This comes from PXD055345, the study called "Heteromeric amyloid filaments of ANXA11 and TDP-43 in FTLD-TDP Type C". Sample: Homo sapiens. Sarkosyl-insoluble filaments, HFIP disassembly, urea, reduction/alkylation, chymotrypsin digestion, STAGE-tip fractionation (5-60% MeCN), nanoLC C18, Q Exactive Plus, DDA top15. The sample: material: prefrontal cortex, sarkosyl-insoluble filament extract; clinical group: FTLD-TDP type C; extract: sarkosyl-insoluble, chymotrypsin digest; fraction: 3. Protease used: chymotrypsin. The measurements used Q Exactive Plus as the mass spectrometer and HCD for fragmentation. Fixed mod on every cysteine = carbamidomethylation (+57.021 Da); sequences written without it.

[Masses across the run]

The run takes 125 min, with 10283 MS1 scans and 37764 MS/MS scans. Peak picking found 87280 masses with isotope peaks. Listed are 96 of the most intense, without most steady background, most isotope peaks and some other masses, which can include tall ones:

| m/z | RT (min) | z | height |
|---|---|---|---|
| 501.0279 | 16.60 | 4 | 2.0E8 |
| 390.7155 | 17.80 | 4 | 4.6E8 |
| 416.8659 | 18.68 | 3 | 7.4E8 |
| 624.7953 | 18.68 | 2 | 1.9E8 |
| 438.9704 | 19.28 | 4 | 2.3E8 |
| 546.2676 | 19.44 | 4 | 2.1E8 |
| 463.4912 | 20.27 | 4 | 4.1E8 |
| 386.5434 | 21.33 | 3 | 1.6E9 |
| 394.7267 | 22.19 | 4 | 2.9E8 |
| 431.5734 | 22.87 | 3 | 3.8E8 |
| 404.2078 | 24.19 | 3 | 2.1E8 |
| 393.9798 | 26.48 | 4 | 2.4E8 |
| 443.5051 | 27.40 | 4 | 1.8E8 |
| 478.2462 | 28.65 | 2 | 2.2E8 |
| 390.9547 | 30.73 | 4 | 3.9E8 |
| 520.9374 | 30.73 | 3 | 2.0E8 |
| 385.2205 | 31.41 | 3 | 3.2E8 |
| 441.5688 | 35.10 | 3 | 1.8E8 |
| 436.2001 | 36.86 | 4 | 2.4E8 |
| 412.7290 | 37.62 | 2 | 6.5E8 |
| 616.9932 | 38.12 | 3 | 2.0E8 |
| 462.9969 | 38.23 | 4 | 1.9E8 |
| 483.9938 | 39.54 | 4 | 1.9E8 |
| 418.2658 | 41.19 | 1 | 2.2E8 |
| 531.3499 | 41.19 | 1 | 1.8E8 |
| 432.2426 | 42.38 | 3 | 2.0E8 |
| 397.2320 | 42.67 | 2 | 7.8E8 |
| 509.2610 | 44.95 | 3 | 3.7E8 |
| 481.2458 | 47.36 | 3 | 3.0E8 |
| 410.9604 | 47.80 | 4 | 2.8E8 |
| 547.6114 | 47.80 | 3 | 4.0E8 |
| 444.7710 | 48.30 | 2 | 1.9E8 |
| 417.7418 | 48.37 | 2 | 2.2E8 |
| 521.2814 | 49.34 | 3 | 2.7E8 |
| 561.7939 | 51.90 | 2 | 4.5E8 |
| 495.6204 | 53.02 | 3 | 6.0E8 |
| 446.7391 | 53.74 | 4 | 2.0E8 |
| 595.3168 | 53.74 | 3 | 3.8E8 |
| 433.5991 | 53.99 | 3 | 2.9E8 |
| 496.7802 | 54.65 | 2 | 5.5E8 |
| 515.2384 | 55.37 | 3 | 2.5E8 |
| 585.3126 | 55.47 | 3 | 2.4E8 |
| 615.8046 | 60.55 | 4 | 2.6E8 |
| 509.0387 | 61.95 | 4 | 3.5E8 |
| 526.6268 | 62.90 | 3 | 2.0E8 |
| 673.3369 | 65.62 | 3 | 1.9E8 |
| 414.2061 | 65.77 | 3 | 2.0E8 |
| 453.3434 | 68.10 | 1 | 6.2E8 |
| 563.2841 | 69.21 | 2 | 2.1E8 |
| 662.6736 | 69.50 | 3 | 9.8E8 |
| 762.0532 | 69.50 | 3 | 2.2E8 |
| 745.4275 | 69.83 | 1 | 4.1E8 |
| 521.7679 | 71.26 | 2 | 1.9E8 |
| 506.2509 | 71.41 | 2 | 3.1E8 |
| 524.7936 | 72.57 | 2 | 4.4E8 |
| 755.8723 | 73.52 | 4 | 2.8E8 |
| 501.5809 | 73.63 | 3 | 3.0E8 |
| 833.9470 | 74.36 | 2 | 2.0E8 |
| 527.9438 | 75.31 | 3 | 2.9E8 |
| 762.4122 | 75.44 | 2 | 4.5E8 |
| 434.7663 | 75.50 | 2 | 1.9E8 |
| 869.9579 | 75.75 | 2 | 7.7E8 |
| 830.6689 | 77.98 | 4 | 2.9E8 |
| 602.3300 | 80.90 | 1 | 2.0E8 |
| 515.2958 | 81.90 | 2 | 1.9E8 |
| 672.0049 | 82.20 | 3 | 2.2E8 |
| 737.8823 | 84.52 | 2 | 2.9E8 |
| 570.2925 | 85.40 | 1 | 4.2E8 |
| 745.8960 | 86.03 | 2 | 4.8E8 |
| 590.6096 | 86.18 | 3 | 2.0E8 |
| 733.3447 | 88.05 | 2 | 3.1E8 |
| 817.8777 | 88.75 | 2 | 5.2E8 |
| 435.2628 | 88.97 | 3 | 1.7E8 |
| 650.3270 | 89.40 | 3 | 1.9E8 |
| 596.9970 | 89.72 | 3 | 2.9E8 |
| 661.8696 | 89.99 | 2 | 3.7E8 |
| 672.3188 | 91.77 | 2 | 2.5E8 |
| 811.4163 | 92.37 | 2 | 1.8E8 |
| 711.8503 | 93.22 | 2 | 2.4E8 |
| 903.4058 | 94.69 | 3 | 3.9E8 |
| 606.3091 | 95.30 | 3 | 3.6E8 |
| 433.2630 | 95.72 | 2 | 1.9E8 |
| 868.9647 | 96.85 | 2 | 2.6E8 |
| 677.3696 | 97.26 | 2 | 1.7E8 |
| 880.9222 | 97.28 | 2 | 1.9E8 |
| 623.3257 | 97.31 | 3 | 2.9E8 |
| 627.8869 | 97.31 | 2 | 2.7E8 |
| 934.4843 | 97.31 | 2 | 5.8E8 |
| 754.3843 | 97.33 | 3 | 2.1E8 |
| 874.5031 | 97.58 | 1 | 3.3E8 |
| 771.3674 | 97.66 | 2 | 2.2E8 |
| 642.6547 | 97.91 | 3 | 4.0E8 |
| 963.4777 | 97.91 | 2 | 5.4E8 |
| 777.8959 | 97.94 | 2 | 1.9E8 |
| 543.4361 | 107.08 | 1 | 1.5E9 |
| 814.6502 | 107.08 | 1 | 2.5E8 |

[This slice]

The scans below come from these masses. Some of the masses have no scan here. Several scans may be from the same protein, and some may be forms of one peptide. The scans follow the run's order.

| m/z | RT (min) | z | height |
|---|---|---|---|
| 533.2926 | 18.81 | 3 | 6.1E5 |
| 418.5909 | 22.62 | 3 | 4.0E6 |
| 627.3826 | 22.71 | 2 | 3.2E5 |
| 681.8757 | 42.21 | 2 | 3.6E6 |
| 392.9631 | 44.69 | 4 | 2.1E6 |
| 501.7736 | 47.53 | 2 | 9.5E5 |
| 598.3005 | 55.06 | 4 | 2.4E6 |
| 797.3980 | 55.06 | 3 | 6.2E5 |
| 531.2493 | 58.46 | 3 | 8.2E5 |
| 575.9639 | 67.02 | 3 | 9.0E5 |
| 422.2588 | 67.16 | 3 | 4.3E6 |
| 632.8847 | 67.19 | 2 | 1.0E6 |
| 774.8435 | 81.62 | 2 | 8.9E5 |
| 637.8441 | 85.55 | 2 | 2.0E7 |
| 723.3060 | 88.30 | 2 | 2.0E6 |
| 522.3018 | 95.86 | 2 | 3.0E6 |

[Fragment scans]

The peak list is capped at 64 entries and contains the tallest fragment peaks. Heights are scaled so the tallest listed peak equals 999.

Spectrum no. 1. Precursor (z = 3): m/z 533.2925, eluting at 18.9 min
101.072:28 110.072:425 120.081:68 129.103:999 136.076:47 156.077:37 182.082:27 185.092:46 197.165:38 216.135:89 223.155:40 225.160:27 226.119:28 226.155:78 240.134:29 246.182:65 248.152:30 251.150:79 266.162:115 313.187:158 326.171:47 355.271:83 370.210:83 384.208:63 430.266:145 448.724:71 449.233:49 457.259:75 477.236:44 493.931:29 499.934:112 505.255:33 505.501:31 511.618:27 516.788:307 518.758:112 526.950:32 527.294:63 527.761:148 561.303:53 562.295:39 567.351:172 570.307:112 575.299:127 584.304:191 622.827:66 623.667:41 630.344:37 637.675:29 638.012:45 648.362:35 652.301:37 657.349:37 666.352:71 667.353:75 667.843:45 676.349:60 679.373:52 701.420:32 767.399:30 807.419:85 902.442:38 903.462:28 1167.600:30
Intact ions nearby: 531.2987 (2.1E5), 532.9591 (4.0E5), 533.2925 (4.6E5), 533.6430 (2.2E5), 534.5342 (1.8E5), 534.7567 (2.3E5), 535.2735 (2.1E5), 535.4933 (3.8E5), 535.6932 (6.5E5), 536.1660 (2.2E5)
Matched peaks: 246.182 [y2] | 430.266 [y4] | 701.420 [y7] | 666.352 [y13++] | 266.162 [b2] | 630.344 [b6] | 767.399 [b7] | 384.208 [b7++] | 448.724 [b8++] | 477.236 [b9++] | 527.761 [b10++] | 1167.600 [b11] | 584.304 [b11++] | 676.349 [b13++] | 657.349 [y13-H2O++] | 248.152 [b2-H2O] | 518.758 [b10-H2O++] | 575.299 [b11-H2O++] | 667.353 [b13-H2O++] | 667.843 [b13-NH3++] | 526.950 [prec-H2O+++] | 313.187 [int(PSK)] | 110.072 [immonium H]
Assignment: HKHLGGHEGTIPSKV picked at isotope +1 (99%)
Protein: Acyl-coenzyme A thioesterase 2, mitochondrial (ACOT2, P49753) (or a close relative)

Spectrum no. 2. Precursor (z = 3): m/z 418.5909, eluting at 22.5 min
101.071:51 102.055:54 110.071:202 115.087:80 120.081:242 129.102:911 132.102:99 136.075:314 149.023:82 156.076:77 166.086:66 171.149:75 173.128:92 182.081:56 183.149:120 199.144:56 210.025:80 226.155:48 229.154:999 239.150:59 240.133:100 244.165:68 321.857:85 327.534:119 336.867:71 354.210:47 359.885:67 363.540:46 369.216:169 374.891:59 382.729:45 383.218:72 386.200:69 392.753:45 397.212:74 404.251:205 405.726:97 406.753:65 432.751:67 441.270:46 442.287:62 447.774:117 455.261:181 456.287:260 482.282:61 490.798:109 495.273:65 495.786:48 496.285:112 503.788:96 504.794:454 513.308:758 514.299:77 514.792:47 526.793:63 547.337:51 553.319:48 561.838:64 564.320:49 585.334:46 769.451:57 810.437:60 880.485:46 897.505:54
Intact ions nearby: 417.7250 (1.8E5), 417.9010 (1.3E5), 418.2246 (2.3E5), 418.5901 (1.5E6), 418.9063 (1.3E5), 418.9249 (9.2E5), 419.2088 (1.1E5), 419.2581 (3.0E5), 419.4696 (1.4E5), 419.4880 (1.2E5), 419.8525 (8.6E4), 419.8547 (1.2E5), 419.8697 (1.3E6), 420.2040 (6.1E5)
Matched peaks: 132.102 [y1] | 229.154 [y2] | 386.200 [b3] | 585.334 [b5] | 406.753 [b7++] | 456.287 [b8++] | 513.308 [b9++] | 561.838 [b10++] | 239.150 [b2-H2O] | 240.133 [b2-NH3] | 120.081 [b2-H2O++] | 447.774 [b8-NH3++] | 504.794 [b9-NH3++] | 553.319 [b10-NH3++] | 171.149 [int(VV-CO)] | 199.144 [int(VV)] | 101.071 [immonium Q] | 102.055 [immonium E]
Assignment: KQEAKKVVNPL (99%)
Protein: Large ribosomal subunit protein eL8 (RPL7A, P62424)

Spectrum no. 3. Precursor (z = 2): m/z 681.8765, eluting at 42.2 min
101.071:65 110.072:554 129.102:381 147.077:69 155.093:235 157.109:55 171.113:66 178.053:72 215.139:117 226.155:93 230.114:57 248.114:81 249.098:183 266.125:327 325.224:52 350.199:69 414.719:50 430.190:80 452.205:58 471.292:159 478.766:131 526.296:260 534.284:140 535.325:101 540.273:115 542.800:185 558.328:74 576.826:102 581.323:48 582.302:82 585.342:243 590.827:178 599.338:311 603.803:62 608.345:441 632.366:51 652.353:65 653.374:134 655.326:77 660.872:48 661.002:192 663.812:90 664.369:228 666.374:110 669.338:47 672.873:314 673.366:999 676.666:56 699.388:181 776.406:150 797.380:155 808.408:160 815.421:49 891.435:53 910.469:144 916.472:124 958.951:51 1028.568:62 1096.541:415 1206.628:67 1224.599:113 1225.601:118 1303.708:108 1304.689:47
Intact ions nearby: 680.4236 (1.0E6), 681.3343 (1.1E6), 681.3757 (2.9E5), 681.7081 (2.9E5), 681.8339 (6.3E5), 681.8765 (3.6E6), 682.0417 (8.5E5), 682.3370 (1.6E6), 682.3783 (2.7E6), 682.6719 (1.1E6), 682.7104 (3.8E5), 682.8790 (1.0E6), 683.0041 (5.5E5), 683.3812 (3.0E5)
Matched peaks: 535.325 [y5] | 664.369 [y6] | 1206.628 [y11] | 699.388 [b6] | 350.199 [b6++] | 414.719 [b7++] | 478.766 [b8++] | 542.800 [b10++] | 599.338 [b11++] | 534.284 [b10-NH3++] | 590.827 [b11-NH3++] | 672.873 [prec-H2O++] | 673.366 [prec-NH3++] | 430.190 [int(DEKG)]
Assignment: RASLRDEKGALF (99%)
Protein: Acyl-coenzyme A thioesterase 2, mitochondrial (ACOT2, P49753) (or a close relative)

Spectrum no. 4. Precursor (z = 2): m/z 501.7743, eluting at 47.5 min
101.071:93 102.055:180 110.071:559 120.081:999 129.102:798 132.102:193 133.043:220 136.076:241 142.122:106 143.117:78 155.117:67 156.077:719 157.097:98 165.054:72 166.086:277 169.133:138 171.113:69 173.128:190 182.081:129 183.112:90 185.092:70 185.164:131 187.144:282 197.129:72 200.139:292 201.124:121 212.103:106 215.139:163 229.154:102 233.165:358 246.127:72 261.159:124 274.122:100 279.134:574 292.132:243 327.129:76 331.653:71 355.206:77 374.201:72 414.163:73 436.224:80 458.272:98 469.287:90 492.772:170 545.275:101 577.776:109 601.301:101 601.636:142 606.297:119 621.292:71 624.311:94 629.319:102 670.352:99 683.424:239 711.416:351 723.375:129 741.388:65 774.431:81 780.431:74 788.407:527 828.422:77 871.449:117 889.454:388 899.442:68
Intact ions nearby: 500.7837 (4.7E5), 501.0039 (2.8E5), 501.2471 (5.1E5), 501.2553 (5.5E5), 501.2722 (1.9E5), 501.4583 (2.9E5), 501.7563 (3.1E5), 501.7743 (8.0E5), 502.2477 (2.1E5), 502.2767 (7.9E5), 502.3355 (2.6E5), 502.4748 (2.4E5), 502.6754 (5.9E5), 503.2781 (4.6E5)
Matched peaks: 132.102 [y1] | 292.132 [y2] | 545.275 [y5] | 788.407 [y7] | 889.454 [y8] | 215.139 [b2] | 458.272 [b4] | 711.416 [b7] | 871.449 [b8] | 436.224 [b8++] | 274.122 [y2-H2O] | 197.129 [b2-H2O] | 187.144 [a2] | 683.424 [a7] | 492.772 [prec-H2O++] | 133.043 [immonium C(cam)]
Assignment: LTSRPGVCL (99%)
Protein: 2-hydroxyacyl-CoA lyase 1 (HACL1, Q9UJ83)

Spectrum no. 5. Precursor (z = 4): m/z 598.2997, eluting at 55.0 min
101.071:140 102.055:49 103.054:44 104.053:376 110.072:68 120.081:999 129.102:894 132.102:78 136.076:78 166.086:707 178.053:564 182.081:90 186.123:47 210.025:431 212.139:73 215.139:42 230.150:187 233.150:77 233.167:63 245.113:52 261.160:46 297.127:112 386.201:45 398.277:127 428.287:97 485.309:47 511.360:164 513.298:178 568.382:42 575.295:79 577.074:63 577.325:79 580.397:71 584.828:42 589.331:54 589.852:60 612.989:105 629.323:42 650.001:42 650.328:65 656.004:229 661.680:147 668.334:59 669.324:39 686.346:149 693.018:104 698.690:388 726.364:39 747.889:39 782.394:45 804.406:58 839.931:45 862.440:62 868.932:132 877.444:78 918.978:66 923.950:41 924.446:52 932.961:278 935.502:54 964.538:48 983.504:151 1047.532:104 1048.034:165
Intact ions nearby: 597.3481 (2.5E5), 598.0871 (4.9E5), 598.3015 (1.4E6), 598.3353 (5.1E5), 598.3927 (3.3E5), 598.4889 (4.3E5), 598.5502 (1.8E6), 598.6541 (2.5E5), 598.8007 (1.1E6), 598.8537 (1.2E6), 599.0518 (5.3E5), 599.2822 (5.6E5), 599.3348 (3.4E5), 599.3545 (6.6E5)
Matched peaks: 166.086 [y1] | 297.127 [y2] | 230.150 [b2] | 747.889 [b13++] | 862.440 [b15++] | 575.295 [b15+++] | 918.978 [b16++] | 612.989 [b16+++] | 983.504 [b17++] | 656.004 [b17+++] | 1047.532 [b18++] | 698.690 [b18+++] | 212.139 [b2-H2O] | 186.123 [int(KG)] | 101.071 [immonium Q] | 102.055 [immonium E] | 104.053 [immonium M] | 110.072 [immonium H] | 120.081 [immonium F] | 1048.034 [b18++ isotope]
Assignment: TKGEVQVSDKERHTQLEQMF (90%)
Protein: Ribosome maturation protein SBDS (SBDS, Q9Y3A5)

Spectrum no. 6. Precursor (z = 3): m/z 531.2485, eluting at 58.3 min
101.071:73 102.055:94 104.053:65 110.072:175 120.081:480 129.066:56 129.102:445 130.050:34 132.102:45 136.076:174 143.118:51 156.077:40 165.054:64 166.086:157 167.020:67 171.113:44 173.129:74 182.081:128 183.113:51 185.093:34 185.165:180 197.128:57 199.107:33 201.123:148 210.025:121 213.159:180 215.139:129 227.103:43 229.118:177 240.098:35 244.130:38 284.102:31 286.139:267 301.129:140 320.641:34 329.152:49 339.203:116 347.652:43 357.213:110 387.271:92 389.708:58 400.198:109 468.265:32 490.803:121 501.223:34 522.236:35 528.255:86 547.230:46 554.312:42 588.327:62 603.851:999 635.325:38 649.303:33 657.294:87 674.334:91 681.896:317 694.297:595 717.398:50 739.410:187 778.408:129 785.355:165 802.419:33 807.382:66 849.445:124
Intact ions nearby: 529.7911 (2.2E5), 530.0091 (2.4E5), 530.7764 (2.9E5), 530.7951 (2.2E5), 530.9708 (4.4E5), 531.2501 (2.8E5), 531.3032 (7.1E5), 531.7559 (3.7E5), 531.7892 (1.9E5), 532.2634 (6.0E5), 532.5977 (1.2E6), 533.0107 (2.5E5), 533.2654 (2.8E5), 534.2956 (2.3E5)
Matched peaks: 166.086 [y1] | 694.297 [y5] | 347.652 [y5++] | 807.382 [y6] | 301.129 [b2] | 400.198 [b3] | 528.255 [b4] | 657.294 [b5] | 329.152 [b5++] | 785.355 [b6] | 320.641 [b5-NH3++] | 339.203 [int(QLP)] | 101.071 [immonium Q] | 102.055 [immonium E] | 110.072 [immonium H] | 120.081 [immonium F] | 136.076 [immonium Y]
Assignment: YHVQEQLPRDCF (99%)
Protein: 2-hydroxyacyl-CoA lyase 1 (HACL1, Q9UJ83)

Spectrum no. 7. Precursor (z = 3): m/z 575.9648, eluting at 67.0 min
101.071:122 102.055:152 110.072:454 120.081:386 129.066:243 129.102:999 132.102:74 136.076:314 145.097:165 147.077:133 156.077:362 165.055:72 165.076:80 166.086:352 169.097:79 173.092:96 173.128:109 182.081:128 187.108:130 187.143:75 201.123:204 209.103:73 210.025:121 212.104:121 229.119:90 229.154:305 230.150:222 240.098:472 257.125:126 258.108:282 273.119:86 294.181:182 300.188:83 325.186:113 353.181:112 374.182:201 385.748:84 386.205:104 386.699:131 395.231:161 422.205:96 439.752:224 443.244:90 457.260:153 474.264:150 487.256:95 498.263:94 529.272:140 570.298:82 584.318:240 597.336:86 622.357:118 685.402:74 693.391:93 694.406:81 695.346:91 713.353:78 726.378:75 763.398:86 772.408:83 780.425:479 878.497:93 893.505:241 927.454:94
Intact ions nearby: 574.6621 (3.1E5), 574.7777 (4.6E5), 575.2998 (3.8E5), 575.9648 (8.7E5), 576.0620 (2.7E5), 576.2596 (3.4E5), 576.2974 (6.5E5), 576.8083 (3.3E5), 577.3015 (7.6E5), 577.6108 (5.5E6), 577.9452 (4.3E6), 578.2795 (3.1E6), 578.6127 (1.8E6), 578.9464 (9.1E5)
Matched peaks: 156.077 [y1] | 257.125 [y2] | 129.066 [y2++] | 498.263 [y4] | 597.336 [y5] | 726.378 [y6] | 529.272 [b5] | 386.699 [b7++] | 443.244 [b8++] | 101.071 [immonium Q] | 102.055 [immonium E] | 110.072 [immonium H]
Assignment: RSGVEKDLDEVLQTH (99%)
Protein: Ribosome maturation protein SBDS (SBDS, Q9Y3A5)

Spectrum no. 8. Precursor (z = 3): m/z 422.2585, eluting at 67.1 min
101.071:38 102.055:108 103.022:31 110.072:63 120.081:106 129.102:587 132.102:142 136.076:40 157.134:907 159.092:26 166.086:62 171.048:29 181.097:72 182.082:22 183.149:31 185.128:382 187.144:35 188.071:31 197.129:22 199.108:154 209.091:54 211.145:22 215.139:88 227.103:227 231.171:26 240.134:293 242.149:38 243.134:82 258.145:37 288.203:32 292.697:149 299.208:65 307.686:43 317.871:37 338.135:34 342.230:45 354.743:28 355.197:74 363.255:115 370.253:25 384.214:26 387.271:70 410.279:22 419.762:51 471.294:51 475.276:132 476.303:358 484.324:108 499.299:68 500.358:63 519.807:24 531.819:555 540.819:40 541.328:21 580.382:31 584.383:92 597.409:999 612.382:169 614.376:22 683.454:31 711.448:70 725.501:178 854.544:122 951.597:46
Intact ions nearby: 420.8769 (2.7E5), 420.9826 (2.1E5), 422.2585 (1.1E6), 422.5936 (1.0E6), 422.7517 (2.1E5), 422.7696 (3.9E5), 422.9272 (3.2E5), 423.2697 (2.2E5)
Matched peaks: 132.102 [y1] | 288.203 [y2] | 387.271 [y3] | 500.358 [y4] | 597.409 [y5] | 299.208 [y5++] | 725.501 [y6] | 363.255 [y6++] | 854.544 [y7] | 951.597 [y8] | 476.303 [y8++] | 317.871 [y8+++] | 540.819 [y9++] | 185.128 [b2] | 580.382 [y5-NH3] | 354.743 [y6-NH3++] | 531.819 [y9-H2O++] | 157.134 [a2] | 183.149 [int(PL-CO)] | 199.108 [int(EP-CO)] | 209.091 [int(EP-H2O)] | 211.145 [int(PL)] | 215.139 [int(LE-CO)] | 227.103 [int(EP)] | 240.134 [int(EK-H2O)] | 243.134 [int(LE)] | 258.145 [int(EK)] | 355.197 [int(PEK)] | 102.055 [immonium E]
Assignment: ALEPEKPLVRL (99%)
Protein: Acyl-coenzyme A thioesterase 2, mitochondrial (ACOT2, P49753) (or a close relative)

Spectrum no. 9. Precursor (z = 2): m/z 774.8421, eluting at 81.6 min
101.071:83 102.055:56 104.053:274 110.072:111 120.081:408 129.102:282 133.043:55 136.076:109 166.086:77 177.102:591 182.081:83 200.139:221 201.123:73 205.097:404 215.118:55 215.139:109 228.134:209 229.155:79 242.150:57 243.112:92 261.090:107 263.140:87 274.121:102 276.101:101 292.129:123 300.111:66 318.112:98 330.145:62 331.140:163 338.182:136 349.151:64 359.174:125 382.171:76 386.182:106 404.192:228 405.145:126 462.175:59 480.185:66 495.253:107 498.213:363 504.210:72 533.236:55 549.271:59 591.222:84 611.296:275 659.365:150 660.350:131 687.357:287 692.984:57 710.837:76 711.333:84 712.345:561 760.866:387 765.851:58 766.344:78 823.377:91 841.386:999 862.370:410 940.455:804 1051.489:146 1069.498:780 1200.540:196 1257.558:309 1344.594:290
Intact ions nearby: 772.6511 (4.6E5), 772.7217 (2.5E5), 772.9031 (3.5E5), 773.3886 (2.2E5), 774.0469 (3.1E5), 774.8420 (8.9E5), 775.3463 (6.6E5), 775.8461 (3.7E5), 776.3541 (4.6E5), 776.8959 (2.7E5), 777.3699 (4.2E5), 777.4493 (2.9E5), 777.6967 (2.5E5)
Matched peaks: 182.081 [y1] | 338.182 [y2] | 498.213 [y3] | 611.296 [y4] | 712.345 [y5] | 841.386 [y6] | 940.455 [y7] | 1069.498 [y8] | 1200.540 [y9] | 1257.558 [y10] | 1344.594 [y11] | 205.097 [b2] | 292.129 [b3] | 349.151 [b4] | 823.377 [y6-H2O] | 274.121 [b3-H2O] | 331.140 [b4-H2O] | 462.175 [b5-H2O] | 591.222 [b6-H2O] | 177.102 [a2] | 215.139 [int(TI)] | 261.090 [int(ME)] | 276.101 [int(SGM)] | 318.112 [int(GME)] | 405.145 [int(SGME)] | 504.210 [int(ETIC)] | 102.055 [immonium E] | 104.053 [immonium M] | 120.081 [immonium F] | 133.043 [immonium C(cam)] | 136.076 [immonium Y]
Assignment: GFSGMEVETICRY (99%)
Protein: 2-hydroxyacyl-CoA lyase 1 (HACL1, Q9UJ83)

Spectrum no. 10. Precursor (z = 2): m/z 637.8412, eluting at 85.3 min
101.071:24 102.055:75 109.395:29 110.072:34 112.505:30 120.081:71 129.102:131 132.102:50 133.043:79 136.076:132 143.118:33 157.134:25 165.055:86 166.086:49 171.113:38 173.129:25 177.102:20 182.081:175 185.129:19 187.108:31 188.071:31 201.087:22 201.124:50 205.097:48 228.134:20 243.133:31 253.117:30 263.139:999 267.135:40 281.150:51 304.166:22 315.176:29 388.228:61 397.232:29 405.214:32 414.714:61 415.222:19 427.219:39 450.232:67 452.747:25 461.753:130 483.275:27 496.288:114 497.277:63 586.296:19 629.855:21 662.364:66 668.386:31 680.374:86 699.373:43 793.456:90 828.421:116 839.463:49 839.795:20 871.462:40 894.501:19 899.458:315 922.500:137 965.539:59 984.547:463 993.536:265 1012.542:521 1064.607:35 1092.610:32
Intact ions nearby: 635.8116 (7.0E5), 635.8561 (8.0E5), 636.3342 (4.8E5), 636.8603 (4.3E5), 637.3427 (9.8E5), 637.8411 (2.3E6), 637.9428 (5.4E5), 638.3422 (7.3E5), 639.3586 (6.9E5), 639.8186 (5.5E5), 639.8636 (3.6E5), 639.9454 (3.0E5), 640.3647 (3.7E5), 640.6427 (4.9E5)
Matched peaks: 166.086 [y1] | 263.139 [y2] | 315.176 [b3] | 586.296 [b6] | 699.373 [b7] | 828.421 [b8] | 414.714 [b8++] | 899.458 [b9] | 450.232 [b9++] | 1012.542 [b10] | 871.462 [a9] | 984.547 [a10] | 157.134 [int(AI-CO)] | 173.129 [int(SI-CO)] | 185.129 [int(AI)] | 201.087 [int(EA)] | 201.124 [int(SI)] | 243.133 [int(IE)] | 102.055 [immonium E] | 120.081 [immonium F]
Assignment: SARPSSIEAIPF (98%)
Protein: 2-hydroxyacyl-CoA lyase 1 (HACL1, Q9UJ83)

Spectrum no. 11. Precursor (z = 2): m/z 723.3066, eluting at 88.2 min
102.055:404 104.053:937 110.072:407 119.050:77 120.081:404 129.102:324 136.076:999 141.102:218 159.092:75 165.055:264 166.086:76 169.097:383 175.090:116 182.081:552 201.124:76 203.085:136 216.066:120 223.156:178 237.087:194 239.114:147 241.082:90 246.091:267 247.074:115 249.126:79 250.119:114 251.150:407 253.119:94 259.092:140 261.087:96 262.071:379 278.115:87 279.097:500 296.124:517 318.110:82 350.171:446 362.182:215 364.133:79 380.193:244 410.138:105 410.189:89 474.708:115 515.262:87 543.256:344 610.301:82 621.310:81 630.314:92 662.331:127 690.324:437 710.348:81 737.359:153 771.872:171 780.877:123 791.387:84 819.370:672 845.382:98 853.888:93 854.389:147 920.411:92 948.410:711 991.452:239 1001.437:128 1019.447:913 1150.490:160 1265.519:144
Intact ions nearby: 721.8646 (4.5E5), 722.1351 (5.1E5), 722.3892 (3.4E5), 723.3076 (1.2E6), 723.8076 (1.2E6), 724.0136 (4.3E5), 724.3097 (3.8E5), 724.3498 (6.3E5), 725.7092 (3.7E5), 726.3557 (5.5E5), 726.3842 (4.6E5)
Matched peaks: 182.081 [y1] | 296.124 [y2] | 251.150 [b2] | 380.193 [b3] | 543.256 [b4] | 690.324 [b5] | 819.370 [b6] | 410.189 [b6++] | 948.410 [b7] | 474.708 [b7++] | 1019.447 [b8] | 1150.490 [b9] | 278.115 [y2-H2O] | 279.097 [y2-NH3] | 410.138 [y3-NH3] | 362.182 [b3-H2O] | 1001.437 [b8-H2O] | 223.156 [a2] | 515.262 [a4] | 662.331 [a5] | 920.411 [a7] | 991.452 [a8] | 175.090 [int(AM-CO)] | 203.085 [int(AM)] | 241.082 [int(EE-H2O)] | 246.091 [int(MN)] | 259.092 [int(EE)] | 102.055 [immonium E] | 104.053 [immonium M] | 110.072 [immonium H] | 120.081 [immonium F] | 136.076 [immonium Y]
Assignment: HLEYFEEAMNY (99%)
Protein: Acyl-coenzyme A thioesterase 2, mitochondrial (ACOT2, P49753)

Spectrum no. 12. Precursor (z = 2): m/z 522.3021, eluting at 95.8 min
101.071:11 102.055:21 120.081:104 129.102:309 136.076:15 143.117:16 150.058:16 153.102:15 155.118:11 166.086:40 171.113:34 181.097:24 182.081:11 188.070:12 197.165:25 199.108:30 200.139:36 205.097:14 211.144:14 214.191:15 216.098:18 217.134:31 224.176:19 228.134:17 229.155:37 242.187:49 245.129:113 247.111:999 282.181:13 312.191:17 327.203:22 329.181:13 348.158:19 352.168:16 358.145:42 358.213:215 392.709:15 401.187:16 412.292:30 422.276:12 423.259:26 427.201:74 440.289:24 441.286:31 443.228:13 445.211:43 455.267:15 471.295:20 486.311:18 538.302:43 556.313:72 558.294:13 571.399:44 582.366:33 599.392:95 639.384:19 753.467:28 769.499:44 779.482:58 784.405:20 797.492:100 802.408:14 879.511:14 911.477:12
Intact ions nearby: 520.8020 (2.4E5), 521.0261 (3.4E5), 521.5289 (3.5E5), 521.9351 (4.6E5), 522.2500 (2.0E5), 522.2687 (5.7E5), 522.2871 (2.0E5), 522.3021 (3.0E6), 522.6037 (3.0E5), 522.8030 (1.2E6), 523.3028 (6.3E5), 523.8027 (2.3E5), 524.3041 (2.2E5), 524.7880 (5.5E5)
Matched peaks: 150.058 [y1] | 247.111 [y2] | 348.158 [y3] | 445.211 [y4] | 558.294 [y5] | 802.408 [y7] | 242.187 [b2] | 486.311 [b4] | 599.392 [b5] | 797.492 [b7] | 427.201 [y4-H2O] | 784.405 [y7-H2O] | 224.176 [b2-H2O] | 582.366 [b5-NH3] | 779.482 [b7-H2O] | 214.191 [a2] | 571.399 [a5] | 769.499 [a7] | 171.113 [int(PT-CO)] | 181.097 [int(PT-H2O)] | 199.108 [int(PT)] | 211.144 [int(LP)] | 217.134 [int(PF-CO)] | 245.129 [int(PF)] | 312.191 [int(LPT)] | 358.213 [int(LPF)] | 455.267 [int(PFLP)] | 471.295 [int(LPFL)] | 556.313 [int(PFLPT)] | 120.081 [immonium F]
Assignment: KLPFLPTPM (99%)
Protein: 2-hydroxyacyl-CoA lyase 1 (HACL1, Q9UJ83)

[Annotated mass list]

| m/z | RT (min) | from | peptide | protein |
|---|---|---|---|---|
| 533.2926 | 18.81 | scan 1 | HKHLGGHEGTIPSKV picked at isotope +1 | ACOT2 (or a close relative) |
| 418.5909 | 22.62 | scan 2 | KQEAKKVVNPL | RPL7A |
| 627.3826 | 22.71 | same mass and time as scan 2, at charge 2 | KQEAKKVVNPL | RPL7A |
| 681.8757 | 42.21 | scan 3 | RASLRDEKGALF | ACOT2 (or a close relative) |
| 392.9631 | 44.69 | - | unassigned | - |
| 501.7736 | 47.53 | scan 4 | LTSRPGVCL | HACL1 |
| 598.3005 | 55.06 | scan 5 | TKGEVQVSDKERHTQLEQMF | SBDS |
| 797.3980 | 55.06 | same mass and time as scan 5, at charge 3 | TKGEVQVSDKERHTQLEQMF | SBDS |
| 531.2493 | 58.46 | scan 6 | YHVQEQLPRDCF | HACL1 |
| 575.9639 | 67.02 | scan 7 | RSGVEKDLDEVLQTH | SBDS |
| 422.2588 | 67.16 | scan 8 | ALEPEKPLVRL | ACOT2 (or a close relative) |
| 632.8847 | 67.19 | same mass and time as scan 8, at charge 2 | ALEPEKPLVRL | ACOT2 (or a close relative) |
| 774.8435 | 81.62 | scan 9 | GFSGMEVETICRY | HACL1 |
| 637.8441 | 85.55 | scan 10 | SARPSSIEAIPF | HACL1 |
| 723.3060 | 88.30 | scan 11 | HLEYFEEAMNY | ACOT2 |
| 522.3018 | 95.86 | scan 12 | KLPFLPTPM | HACL1 |

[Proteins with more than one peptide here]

- Scans 1, 3, 8 and 11: 4 peptides of Acyl-coenzyme A thioesterase 2, mitochondrial (ACOT2, P49753). These scans cover residues 97-108, 145-155, 266-276 and 469-483 of its 483 residues. 3 of the peptides could also come from a close relative.
- Scans 4, 6, 9, 10 and 12: 5 peptides of 2-hydroxyacyl-CoA lyase 1 (HACL1, Q9UJ83). These scans cover residues 73-81, 138-149, 241-249, 382-393 and 459-471 of its 578 residues.
- Scans 5 and 7: 2 peptides of Ribosome maturation protein SBDS (SBDS, Q9Y3A5). These scans cover residues 40-54 and 89-108 of its 250 residues.